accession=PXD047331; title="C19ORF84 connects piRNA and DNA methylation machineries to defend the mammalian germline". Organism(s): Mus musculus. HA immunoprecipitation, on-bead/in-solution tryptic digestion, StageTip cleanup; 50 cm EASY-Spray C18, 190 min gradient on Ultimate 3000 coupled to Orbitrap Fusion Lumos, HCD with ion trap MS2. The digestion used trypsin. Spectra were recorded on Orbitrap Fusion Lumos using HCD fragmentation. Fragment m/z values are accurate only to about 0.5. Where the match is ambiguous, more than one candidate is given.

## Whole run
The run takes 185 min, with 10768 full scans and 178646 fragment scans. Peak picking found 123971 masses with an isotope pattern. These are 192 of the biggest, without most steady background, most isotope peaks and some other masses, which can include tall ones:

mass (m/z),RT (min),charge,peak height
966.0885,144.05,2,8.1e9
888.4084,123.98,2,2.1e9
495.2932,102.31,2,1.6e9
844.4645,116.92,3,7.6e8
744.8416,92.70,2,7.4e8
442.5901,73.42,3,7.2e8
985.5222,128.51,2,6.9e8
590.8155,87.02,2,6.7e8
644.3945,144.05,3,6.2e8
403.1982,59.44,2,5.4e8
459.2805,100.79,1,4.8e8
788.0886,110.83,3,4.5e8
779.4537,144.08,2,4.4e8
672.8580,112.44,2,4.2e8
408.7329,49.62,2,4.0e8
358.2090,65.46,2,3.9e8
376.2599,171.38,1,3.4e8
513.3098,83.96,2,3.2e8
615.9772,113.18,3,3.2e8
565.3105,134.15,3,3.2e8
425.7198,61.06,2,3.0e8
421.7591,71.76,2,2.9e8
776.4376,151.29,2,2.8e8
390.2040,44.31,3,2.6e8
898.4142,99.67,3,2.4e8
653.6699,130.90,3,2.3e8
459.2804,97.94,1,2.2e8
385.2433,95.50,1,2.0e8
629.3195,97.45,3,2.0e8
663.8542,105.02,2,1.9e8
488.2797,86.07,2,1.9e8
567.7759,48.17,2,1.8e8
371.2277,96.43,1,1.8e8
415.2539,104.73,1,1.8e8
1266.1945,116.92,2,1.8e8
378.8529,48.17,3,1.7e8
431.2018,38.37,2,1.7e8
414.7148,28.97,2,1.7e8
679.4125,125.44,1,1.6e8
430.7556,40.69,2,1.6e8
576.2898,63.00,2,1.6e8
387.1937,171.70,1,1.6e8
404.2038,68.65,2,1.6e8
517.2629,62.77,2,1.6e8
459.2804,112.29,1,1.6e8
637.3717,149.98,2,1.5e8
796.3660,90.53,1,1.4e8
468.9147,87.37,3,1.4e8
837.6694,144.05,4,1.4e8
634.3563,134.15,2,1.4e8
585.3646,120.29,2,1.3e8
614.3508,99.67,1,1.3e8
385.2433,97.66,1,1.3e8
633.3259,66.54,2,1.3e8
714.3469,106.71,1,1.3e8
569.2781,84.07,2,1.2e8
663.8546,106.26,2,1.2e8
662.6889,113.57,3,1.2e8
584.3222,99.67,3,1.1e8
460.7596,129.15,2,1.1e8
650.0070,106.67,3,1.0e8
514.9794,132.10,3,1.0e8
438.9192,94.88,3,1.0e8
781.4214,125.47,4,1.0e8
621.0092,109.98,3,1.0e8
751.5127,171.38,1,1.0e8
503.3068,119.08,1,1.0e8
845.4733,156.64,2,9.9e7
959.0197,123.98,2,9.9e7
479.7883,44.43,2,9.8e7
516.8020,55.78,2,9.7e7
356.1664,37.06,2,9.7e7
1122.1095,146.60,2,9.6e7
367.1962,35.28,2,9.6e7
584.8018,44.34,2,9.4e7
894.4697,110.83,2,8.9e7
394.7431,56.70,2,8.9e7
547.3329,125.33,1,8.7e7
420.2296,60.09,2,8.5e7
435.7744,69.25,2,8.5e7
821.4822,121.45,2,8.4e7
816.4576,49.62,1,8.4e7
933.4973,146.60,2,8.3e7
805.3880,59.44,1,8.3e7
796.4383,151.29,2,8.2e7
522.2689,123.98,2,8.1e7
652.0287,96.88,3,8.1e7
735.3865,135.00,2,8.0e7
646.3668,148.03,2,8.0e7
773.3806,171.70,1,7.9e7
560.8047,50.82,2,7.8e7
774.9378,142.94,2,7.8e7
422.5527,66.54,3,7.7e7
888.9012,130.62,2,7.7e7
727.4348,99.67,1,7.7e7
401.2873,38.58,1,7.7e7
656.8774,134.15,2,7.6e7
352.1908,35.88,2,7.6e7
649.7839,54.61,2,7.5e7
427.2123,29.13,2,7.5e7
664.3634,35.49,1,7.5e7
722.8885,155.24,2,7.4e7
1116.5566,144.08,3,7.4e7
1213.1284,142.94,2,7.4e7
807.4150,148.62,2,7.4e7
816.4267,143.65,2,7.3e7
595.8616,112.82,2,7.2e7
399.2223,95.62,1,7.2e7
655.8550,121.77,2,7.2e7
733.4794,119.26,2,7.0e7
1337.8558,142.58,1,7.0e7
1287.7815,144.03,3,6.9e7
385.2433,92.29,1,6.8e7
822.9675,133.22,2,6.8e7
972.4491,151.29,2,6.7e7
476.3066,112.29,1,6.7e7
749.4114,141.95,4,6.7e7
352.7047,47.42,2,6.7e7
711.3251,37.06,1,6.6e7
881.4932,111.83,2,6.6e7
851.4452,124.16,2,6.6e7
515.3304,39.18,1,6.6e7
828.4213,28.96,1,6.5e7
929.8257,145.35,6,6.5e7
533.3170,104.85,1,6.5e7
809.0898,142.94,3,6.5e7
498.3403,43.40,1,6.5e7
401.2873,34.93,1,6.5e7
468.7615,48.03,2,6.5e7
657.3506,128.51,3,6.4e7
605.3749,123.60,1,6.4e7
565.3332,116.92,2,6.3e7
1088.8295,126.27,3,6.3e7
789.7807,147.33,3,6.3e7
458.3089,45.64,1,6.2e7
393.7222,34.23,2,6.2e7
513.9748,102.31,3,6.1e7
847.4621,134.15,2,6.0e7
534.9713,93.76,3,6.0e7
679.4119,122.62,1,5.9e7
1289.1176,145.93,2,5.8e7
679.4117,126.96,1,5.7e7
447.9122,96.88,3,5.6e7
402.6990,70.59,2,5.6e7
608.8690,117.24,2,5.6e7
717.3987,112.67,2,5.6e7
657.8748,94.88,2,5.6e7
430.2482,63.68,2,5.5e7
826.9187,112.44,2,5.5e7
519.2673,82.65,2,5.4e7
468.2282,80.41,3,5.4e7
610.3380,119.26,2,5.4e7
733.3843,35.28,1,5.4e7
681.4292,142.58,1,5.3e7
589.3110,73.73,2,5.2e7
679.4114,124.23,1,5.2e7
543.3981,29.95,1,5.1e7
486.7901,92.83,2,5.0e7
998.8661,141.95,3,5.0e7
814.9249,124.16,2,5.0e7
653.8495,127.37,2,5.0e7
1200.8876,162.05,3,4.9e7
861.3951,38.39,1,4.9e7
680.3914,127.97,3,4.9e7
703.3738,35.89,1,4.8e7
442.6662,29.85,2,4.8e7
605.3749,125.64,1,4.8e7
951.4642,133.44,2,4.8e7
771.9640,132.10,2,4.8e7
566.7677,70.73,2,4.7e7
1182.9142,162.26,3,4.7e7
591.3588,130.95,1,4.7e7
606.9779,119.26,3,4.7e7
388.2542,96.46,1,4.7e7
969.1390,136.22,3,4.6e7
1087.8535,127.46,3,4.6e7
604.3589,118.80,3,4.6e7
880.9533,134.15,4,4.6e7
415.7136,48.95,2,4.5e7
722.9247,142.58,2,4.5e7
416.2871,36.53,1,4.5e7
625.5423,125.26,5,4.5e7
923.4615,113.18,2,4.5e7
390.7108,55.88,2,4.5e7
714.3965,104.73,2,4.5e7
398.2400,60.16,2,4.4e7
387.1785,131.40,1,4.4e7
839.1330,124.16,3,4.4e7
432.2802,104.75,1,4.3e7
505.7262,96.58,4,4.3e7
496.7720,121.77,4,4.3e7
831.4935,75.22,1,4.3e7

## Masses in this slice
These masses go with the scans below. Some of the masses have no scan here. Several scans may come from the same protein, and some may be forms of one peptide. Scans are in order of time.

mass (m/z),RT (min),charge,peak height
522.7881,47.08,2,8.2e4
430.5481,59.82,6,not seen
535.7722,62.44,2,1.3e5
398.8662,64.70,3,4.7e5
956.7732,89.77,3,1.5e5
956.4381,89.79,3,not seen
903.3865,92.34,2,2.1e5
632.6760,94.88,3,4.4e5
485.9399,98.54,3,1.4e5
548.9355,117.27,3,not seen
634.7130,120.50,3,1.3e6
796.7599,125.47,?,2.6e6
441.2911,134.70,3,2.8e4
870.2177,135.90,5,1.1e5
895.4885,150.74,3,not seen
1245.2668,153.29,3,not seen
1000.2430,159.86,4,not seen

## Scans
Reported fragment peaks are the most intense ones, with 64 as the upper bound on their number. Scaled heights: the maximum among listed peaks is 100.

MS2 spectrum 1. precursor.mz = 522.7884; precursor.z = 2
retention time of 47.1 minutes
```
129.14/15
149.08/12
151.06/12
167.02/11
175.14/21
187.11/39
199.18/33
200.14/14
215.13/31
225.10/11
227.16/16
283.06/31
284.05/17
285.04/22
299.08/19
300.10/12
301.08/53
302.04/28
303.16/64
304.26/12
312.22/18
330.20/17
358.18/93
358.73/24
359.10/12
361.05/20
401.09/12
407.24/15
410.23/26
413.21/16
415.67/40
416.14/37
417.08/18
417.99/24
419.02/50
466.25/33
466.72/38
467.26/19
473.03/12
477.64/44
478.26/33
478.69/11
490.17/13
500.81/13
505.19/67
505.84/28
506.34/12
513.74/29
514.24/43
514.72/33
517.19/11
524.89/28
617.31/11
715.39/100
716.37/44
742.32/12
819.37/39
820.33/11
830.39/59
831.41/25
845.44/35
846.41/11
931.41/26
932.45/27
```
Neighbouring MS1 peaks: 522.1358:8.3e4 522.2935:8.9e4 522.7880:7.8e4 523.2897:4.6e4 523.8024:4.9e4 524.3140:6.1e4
Assignments:
175.14: y1
303.16: y2
417.99: y3
517.19: y4
715.39: y6
358.18: y6++
830.39: y7
415.67: y7++
931.41: y8
466.72: y8++
215.13: b2
330.20: b3
742.32: b7
401.09: y3-NH3
312.22: b3-H2O
187.11: a2
513.74: p-H2O++
716.37: y6 13C
831.41: y7 13C
Best candidate: ITDPTVDKR (0.99)
From: Lysine-specific histone demethylase 1B (Kdm1b, Q8CIG3)

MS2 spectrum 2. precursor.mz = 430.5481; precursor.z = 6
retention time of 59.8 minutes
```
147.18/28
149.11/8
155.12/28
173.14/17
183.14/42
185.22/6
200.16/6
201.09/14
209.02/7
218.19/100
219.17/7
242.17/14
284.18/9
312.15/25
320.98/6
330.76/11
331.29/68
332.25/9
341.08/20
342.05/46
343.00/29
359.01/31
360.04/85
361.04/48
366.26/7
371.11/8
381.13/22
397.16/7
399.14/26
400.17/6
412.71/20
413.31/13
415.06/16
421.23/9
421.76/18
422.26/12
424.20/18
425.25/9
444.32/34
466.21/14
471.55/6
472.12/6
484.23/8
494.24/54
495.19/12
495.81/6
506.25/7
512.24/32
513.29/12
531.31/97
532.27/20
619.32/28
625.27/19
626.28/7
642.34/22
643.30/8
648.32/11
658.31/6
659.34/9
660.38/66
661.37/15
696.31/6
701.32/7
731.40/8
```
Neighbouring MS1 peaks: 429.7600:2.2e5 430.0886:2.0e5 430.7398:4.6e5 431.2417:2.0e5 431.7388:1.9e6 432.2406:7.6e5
Assignments: none
Best candidate: unidentified

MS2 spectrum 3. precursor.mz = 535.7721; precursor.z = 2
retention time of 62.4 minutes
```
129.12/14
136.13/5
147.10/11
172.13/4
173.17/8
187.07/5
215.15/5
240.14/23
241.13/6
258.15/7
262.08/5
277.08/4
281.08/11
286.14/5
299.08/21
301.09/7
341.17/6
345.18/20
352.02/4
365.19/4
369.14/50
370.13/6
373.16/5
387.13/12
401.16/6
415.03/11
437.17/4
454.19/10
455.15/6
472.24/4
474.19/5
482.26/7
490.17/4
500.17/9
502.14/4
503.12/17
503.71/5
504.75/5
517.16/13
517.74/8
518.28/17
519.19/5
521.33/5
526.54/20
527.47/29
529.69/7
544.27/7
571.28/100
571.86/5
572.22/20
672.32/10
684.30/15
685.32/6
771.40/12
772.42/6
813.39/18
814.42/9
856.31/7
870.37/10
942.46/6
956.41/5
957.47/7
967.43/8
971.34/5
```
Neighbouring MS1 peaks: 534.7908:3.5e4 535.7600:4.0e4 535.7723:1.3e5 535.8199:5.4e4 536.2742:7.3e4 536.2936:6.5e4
Assignments:
147.10: y1
345.18: y3
474.19: y4
571.28: y5
286.14: y5++
684.30: y6
813.39: y7
258.15: b2
387.13: b3
500.17: b4
129.12: y1-H2O
240.14: b2-H2O
369.14: b3-H2O
482.26: b4-H2O
472.24: a4
526.54: p-H2O++
685.32: y6 13C
814.42: y7 13C
Best candidate: EQEIPEPTK (0.99)
From: Lysine-specific histone demethylase 1B (Kdm1b, Q8CIG3)

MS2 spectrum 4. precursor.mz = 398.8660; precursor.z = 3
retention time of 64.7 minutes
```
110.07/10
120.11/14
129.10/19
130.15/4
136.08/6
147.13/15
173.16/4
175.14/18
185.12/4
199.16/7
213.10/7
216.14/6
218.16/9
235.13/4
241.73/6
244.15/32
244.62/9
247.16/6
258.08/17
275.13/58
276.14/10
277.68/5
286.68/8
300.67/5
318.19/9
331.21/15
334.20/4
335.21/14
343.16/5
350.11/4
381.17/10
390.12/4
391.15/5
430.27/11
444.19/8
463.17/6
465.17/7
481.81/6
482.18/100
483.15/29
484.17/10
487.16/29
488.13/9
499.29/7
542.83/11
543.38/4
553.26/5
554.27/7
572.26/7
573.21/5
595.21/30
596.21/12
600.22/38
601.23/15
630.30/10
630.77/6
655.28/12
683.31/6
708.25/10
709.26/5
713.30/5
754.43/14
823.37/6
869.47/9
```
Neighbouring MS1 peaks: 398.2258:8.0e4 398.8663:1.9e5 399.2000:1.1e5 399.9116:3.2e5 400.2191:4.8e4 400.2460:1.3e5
Assignments:
175.14: y1
335.21: y2
482.18: y3
595.21: y4
708.25: y5
823.37: y6
275.13: b2
487.16: b4
244.15: b4++
600.22: b5
300.67: b5++
713.30: b6
318.19: y2-NH3
465.17: y3-NH3
247.16: a2
110.07: immonium H
120.11: immonium F
483.15: y3 13C
488.13: b4 13C
596.21: y4 13C
601.23: b5 13C
709.26: y5 13C
Best candidate: HHPDLIFC[+57.0215]R (0.95)
From: PHD finger-like domain-containing protein 5A (Phf5a, P83870)

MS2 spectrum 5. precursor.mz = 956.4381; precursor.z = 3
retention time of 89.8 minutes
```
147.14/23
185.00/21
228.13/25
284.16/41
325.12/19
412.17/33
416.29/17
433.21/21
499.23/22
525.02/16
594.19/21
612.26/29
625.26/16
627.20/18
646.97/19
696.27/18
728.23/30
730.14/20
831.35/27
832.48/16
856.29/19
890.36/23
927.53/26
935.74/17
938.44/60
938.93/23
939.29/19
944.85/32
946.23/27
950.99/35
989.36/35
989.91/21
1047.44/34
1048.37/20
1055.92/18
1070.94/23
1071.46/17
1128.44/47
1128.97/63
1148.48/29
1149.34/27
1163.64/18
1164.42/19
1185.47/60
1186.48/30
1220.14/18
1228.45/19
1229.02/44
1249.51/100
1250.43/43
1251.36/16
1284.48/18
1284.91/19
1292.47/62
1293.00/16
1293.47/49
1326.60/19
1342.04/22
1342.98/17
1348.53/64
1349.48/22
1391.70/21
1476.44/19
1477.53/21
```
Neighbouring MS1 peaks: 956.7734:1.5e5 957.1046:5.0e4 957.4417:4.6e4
Assignments:
147.14: y1
433.21: y4
627.20: y6
831.35: y8
946.23: y9
1047.44: y10
1148.48: y11
1249.51: y12
625.26: y12++
1348.53: y13
938.93: y18++
989.36: y19++
1070.94: y20++
1128.97: y21++
1185.47: y22++
1229.02: y23++
1293.00: y24++
1342.04: y25++
927.53: y26+++
185.00: b2
284.16: b3
412.17: b4
499.23: b5
612.26: b6
890.36: b8
1391.70: b13
696.27: b13++
594.19: b6-H2O
832.48: y8 13C
1250.43: y12 13C
1349.48: y13 13C
Best candidate: SPVQSIDYTGDEVQVTTTDGM[+15.9949]GHSAQK (0.99)
From: Lysine-specific histone demethylase 1B (Kdm1b, Q8CIG3)

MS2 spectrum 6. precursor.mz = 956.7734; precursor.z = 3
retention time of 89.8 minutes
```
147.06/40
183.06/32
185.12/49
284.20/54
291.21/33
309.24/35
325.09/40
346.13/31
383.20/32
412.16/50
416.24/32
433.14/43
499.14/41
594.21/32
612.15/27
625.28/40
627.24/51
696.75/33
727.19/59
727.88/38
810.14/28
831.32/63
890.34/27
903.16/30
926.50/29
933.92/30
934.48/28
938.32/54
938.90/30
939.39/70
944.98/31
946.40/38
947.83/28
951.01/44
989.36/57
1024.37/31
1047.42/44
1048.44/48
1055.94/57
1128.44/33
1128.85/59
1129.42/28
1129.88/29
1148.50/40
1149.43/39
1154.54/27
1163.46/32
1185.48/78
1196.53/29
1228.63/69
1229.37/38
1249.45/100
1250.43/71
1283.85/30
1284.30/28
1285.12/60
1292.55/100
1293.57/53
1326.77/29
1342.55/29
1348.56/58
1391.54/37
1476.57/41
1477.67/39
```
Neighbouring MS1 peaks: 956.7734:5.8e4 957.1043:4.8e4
Assignments:
147.06: y1
346.13: y3
433.14: y4
627.24: y6
831.32: y8
946.40: y9
1047.42: y10
1148.50: y11
1249.45: y12
625.28: y12++
1348.56: y13
1476.57: y14
939.39: y18++
989.36: y19++
1128.85: y21++
1185.48: y22++
1228.63: y23++
1342.55: y25++
185.12: b2
284.20: b3
412.16: b4
499.14: b5
612.15: b6
727.19: b7
890.34: b8
1048.44: b10
1163.46: b11
1391.54: b13
696.75: b13++
810.14: b15++
1283.85: y24-H2O++ or y24-NH3++
1292.55: b12 or y24++
1250.43: y12 13C
1477.67: y14 13C
Best candidate: SPVQSIDYTGDEVQVTTTDGM[+15.9949]GHSAQK picked at isotope +1 (0.99)
From: Lysine-specific histone demethylase 1B (Kdm1b, Q8CIG3)

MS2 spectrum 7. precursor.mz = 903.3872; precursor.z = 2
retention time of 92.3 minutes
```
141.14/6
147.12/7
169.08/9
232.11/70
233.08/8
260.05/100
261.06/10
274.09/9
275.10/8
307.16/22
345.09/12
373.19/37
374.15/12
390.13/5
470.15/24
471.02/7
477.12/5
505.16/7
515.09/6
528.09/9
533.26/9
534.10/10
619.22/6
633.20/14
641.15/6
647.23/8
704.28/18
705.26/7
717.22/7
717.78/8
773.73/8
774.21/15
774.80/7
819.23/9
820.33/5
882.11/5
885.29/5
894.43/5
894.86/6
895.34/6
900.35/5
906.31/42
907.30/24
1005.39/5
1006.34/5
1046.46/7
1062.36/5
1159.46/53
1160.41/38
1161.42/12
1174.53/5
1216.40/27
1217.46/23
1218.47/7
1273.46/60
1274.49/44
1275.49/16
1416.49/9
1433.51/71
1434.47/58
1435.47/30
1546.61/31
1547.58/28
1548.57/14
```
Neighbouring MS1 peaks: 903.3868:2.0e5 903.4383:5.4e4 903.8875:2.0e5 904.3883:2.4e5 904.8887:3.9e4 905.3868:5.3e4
Assignments:
147.12: y1
307.16: y2
470.15: y3
633.20: y4
704.28: y5
819.23: y6
906.31: y7
1005.39: y8
1062.36: y9
1159.46: y10
1216.40: y11
1273.46: y12
1433.51: y13
717.78: y13++
1546.61: y14
774.21: y14++
260.05: b2
373.19: b3
533.26: b4
647.23: b6
900.35: b9
1416.49: y13-NH3
515.09: b4-H2O
232.11: a2
345.09: a3
505.16: a4
619.22: a6
894.43: p-H2O++
374.15: b3 13C
471.02: y3 13C
705.26: y5 13C
820.33: y6 13C
907.30: y7 13C
1160.41: y10 13C
1217.46: y11 13C
1274.49: y12 13C
1434.47: y13 13C
1547.58: y14 13C
Best candidate: C[+57.0215]VIC[+57.0215]GGPGVSDAYYC[+57.0215]K (0.99)
From: PHD finger-like domain-containing protein 5A (Phf5a, P83870)

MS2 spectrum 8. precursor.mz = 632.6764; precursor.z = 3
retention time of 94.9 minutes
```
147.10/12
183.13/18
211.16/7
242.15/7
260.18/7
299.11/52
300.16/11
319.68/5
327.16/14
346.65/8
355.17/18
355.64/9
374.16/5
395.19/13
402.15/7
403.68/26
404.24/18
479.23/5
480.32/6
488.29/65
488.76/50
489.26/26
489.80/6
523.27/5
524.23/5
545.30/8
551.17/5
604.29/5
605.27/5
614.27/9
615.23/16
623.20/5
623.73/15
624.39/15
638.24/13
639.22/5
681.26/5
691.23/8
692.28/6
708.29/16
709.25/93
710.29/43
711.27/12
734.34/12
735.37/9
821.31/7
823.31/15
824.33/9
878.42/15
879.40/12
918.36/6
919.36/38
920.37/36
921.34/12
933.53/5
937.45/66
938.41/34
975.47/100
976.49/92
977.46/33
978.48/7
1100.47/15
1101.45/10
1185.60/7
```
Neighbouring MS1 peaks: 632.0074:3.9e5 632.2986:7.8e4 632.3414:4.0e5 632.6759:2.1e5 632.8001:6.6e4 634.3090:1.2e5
Assignments:
147.10: y1
404.24: y4
691.23: y6
403.68: y7++
488.76: y9++
709.25: y13++
479.23: b4
681.26: b12++
Best candidate: HDLLLARTIGDRMGEAK (0.35); another sequence or form (0.65)
From: G-protein-signaling modulator 1 (Gpsm1, Q6IR34), if the peptide is right

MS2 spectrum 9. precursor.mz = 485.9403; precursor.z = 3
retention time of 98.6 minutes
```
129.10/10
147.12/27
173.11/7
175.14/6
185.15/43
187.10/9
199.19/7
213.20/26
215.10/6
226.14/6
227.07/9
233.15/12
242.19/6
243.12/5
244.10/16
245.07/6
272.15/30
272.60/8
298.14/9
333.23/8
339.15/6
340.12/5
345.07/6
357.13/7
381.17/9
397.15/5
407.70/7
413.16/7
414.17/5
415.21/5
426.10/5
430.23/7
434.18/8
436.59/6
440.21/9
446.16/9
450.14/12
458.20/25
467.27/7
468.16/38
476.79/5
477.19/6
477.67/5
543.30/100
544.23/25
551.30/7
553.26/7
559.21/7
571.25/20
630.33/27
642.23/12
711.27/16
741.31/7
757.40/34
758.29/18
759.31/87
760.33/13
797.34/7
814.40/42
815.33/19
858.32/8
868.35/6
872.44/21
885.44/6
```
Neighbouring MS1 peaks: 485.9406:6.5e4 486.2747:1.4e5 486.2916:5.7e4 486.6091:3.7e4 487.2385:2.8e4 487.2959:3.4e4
Assignments:
147.12: y1
333.23: y3
446.16: y4
543.30: y5
272.15: y5++
642.23: y6
757.40: y7
885.44: y8
244.10: b2
345.07: b3
173.11: b3++
458.20: b4
571.25: b5
814.40: b7
407.70: b7++
129.10: y1-H2O
434.18: y8-H2O++
226.14: b2-H2O
227.07: b2-NH3
440.21: b4-H2O
797.34: b7-NH3
430.23: a4
544.23: y5 13C
758.29: y7 13C
815.33: b7 13C
Best candidate: DKTLLQDVPLGEK (0.99)
From: Lysine-specific histone demethylase 1B (Kdm1b, Q8CIG3)

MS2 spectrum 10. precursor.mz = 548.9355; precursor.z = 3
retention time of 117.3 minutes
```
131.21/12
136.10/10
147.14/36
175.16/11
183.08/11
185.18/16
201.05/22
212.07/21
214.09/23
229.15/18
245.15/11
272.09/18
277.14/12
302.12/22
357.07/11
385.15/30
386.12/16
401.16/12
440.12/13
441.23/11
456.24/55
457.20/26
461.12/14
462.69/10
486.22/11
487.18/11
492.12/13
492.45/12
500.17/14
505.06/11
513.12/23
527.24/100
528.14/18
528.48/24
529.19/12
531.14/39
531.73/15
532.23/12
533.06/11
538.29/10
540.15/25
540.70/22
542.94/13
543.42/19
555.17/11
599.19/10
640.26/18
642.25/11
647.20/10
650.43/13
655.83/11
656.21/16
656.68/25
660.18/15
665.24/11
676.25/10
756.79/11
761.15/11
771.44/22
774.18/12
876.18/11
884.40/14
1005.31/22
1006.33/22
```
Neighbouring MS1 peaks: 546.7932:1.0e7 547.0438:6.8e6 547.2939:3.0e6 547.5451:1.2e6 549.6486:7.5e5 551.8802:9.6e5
Assignments:
175.16: y1
272.09: y2
385.15: y3
456.24: y4
527.24: y5
640.26: y6
884.40: y8
229.15: b2
357.07: b3
486.22: b4
761.15: b7
876.18: b8
1005.31: b9
201.05: a2
676.25: a6
542.94: p-H2O+++
528.14: y5 13C
Best candidate: DLQEM[+15.9949]AGDEIAALPR (0.99)
From: Small ribosomal subunit protein uS14m (Mrps14, Q9CR88)

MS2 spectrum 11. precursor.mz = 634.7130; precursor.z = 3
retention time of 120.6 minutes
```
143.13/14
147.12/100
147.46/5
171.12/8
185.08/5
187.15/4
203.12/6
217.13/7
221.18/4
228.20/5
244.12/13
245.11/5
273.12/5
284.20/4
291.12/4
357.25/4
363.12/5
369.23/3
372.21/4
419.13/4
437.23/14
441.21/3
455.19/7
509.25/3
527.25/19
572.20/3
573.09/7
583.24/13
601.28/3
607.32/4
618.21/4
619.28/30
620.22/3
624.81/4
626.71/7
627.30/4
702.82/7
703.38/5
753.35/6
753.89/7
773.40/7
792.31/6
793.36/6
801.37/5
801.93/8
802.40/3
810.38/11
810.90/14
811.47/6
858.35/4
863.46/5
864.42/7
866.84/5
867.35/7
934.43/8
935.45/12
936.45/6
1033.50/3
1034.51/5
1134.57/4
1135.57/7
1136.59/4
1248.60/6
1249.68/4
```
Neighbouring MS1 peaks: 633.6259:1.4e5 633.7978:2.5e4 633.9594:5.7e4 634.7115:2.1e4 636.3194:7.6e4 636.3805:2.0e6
Assignments:
147.12: y1
244.12: y2
357.25: y3
607.32: y5
792.31: y7
863.46: y8
934.43: y9
1033.50: y10
1134.57: y11
810.38: y16++
171.12: b2
284.20: b3
773.40: b16++
143.13: a2
Best candidate: GLINTGVLTVAAGQHLLPK (0.99)
From: Lysine-specific histone demethylase 1B (Kdm1b, Q8CIG3)

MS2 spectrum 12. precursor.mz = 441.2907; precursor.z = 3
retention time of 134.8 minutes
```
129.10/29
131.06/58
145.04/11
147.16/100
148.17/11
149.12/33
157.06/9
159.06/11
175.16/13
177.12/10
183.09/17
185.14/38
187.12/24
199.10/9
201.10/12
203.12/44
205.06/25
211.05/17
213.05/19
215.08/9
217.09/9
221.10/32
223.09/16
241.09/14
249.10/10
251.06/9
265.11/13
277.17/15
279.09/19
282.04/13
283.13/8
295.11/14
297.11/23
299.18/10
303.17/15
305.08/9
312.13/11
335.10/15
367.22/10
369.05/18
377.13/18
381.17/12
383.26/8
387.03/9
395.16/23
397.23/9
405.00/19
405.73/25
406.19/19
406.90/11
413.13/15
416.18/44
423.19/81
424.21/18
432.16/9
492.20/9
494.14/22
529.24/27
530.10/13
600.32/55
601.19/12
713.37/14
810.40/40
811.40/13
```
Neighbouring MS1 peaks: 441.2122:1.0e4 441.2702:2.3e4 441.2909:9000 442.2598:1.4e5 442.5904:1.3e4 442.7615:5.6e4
Assignments:
175.16: y1
303.17: y2
416.18: y3
529.24: y4
600.32: y5
713.37: y6
810.40: y7
405.73: y7++
213.05: b2
312.13: b3
413.13: b4
305.08: b6++
157.06: y1-H2O
395.16: b4-H2O
185.14: a2
530.10: y4 13C
601.19: y5 13C
811.40: y7 13C
Best candidate: VLVTVPLAILQR (0.99)
From: Lysine-specific histone demethylase 1B (Kdm1b, Q8CIG3)

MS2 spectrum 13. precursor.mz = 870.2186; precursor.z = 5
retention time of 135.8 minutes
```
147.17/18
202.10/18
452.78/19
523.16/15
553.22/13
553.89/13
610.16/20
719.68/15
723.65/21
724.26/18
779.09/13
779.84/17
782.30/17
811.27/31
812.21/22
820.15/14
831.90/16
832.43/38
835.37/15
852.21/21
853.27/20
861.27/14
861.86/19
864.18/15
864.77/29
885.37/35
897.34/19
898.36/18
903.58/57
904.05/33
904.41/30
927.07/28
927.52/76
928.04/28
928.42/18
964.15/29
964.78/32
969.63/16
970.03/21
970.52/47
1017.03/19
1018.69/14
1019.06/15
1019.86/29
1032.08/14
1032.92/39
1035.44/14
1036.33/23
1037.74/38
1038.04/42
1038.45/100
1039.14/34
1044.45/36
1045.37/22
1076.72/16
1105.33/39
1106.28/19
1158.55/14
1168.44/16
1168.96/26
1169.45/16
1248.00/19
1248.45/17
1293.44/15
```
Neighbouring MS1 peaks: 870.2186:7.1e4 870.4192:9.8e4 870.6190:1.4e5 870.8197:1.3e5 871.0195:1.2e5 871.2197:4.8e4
Assignments:
147.17: y1
782.30: y7
897.34: y8
1044.45: y9
1168.96: y20++
1248.00: y22++
832.43: y22+++
903.58: y24+++
970.03: y26+++
1019.06: y27+++
1038.04: y28+++
202.10: b2
724.26: b6
811.27: b7
1036.33: b9
1293.44: b12
1105.33: b10-H2O
523.16: y5-H2O or y9++
927.52: y25+++ or b17++
1045.37: y9 13C
1106.28: b10-H2O 13C
Best candidate: SNPYM[+15.9949]DSPQSIGFQATISAPHM[+15.9949]HAYALELLFDQLHEGAK (0.90)
From: Protein-L-isoaspartate(D-aspartate) O-methyltransferase (Pcmt1, P23506)

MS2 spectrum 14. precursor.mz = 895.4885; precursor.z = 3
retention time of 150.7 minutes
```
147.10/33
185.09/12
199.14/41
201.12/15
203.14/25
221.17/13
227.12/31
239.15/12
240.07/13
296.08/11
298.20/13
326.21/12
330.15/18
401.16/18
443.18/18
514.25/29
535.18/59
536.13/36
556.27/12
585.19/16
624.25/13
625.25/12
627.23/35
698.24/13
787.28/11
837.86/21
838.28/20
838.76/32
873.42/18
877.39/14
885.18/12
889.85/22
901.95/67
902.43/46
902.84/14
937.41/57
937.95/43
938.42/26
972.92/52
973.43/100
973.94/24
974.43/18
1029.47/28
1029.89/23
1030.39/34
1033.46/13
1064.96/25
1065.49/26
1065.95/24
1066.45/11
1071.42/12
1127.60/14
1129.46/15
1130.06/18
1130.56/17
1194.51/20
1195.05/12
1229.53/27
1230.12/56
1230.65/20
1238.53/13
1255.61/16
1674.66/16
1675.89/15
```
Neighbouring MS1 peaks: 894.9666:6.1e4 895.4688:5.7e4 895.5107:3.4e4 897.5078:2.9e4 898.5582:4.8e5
Assignments:
147.10: y1
1674.66: y15
837.86: y15++
901.95: y17++
937.41: y18++
973.43: y19++
1029.47: y20++
1065.49: y21++
1130.06: y22++
1194.51: y23++
1230.12: y24++
227.12: b2
298.20: b3
556.27: b5
627.23: b6
1130.56: b23-H2O++
199.14: a2
Best candidate: IIAEEAIAAGAPVEALKDSLGEELFK (0.90)
From: Guanylate cyclase soluble subunit alpha-1 (Gucy1a1, Q9ERL9)

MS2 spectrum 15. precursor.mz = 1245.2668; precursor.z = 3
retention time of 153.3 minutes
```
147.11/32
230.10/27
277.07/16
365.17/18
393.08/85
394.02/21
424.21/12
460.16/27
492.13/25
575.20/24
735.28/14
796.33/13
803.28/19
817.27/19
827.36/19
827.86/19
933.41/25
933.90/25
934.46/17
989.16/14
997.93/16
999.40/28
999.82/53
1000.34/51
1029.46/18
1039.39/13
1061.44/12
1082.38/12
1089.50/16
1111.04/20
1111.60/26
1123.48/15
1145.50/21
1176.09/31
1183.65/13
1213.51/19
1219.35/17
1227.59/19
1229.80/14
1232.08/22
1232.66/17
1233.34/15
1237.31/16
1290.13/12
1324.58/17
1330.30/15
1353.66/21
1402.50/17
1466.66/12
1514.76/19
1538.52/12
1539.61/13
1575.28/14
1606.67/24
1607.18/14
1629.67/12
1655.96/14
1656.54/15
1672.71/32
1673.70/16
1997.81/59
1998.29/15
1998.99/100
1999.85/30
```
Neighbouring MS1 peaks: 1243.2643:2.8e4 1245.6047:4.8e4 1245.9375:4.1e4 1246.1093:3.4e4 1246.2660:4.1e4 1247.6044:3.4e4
Assignments:
460.16: y4
1089.50: y10
827.36: y15++
933.90: y17++
997.93: y18++
1061.44: y19++
1111.04: y20++
1232.08: y22++
1353.66: y24++
1606.67: y28++
1655.96: y29++
277.07: b2
424.21: b3
1029.46: b8
735.28: y6 or b6-H2O
Best candidate: EFFVDDFEELLEVQQPDPNQPKPEGAQM[+15.9949]LATR (0.90)
From: Disco interacting protein 2 homolog C (Dip2c, E9PWR4)

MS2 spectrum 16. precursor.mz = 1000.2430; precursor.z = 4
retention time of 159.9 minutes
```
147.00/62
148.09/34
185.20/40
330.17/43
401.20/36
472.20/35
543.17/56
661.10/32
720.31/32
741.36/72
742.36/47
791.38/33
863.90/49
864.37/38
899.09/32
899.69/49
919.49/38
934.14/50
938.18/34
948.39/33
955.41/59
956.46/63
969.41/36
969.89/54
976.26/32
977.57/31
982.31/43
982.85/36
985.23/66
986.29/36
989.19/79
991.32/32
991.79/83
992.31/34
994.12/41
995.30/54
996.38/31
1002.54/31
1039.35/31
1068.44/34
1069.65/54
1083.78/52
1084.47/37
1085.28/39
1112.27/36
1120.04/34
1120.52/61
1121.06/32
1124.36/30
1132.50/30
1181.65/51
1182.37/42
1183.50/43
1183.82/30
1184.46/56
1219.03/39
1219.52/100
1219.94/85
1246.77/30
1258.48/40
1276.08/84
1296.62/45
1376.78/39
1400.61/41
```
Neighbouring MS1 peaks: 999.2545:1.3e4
Assignments:
147.00: y1
1039.35: y9
1083.78: y19++
1120.04: y20++
1183.50: y21++
1219.52: y22++
1276.08: y23++
401.20: b4
472.20: b5
543.17: b6
864.37: b9
Best candidate: AAEEAASSFSGLQAQLAQAEQLAQSLQETAHQEQDALK (0.90)
From: FYVE and coiled-coil domain-containing protein 1 (Fyco1, Q8VDC1)

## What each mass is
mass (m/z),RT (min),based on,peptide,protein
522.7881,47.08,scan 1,ITDPTVDKR,Kdm1b
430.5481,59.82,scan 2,unknown,-
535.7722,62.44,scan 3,EQEIPEPTK,Kdm1b
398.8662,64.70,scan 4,HHPDLIFC[+57.0215]R,Phf5a
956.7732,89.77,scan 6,SPVQSIDYTGDEVQVTTTDGM[+15.9949]GHSAQK picked at isotope +1,Kdm1b
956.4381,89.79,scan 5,SPVQSIDYTGDEVQVTTTDGM[+15.9949]GHSAQK,Kdm1b
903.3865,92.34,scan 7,C[+57.0215]VIC[+57.0215]GGPGVSDAYYC[+57.0215]K,Phf5a
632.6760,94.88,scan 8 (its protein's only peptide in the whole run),HDLLLARTIGDRMGEAK (only a guess),"Gpsm1, if the peptide is right (rests on one peptide)"
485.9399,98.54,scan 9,DKTLLQDVPLGEK,Kdm1b
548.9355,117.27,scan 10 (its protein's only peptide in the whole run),DLQEM[+15.9949]AGDEIAALPR,Mrps14 (rests on one peptide)
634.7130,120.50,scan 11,GLINTGVLTVAAGQHLLPK,Kdm1b
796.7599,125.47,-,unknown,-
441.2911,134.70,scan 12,VLVTVPLAILQR,Kdm1b
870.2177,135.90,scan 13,SNPYM[+15.9949]DSPQSIGFQATISAPHM[+15.9949]HAYALELLFDQLHEGAK,Pcmt1
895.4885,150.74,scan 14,IIAEEAIAAGAPVEALKDSLGEELFK,Gucy1a1
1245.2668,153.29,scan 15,EFFVDDFEELLEVQQPDPNQPKPEGAQM[+15.9949]LATR,Dip2c
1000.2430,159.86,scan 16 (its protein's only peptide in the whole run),AAEEAASSFSGLQAQLAQAEQLAQSLQETAHQEQDALK,Fyco1 (rests on one peptide)

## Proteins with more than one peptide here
- Scans 1, 3, 5, 6, 9, 11 and 12: 6 peptides of Lysine-specific histone demethylase 1B (Kdm1b, Q8CIG3). These scans cover residues 366-384, 480-488, 506-518, 602-640 and 747-755 of its 826 residues.
- Scans 4 and 7: 2 peptides of PHD finger-like domain-containing protein 5A (Phf5a, P83870). These scans cover residues 4-12 and 58-73 of its 110 residues.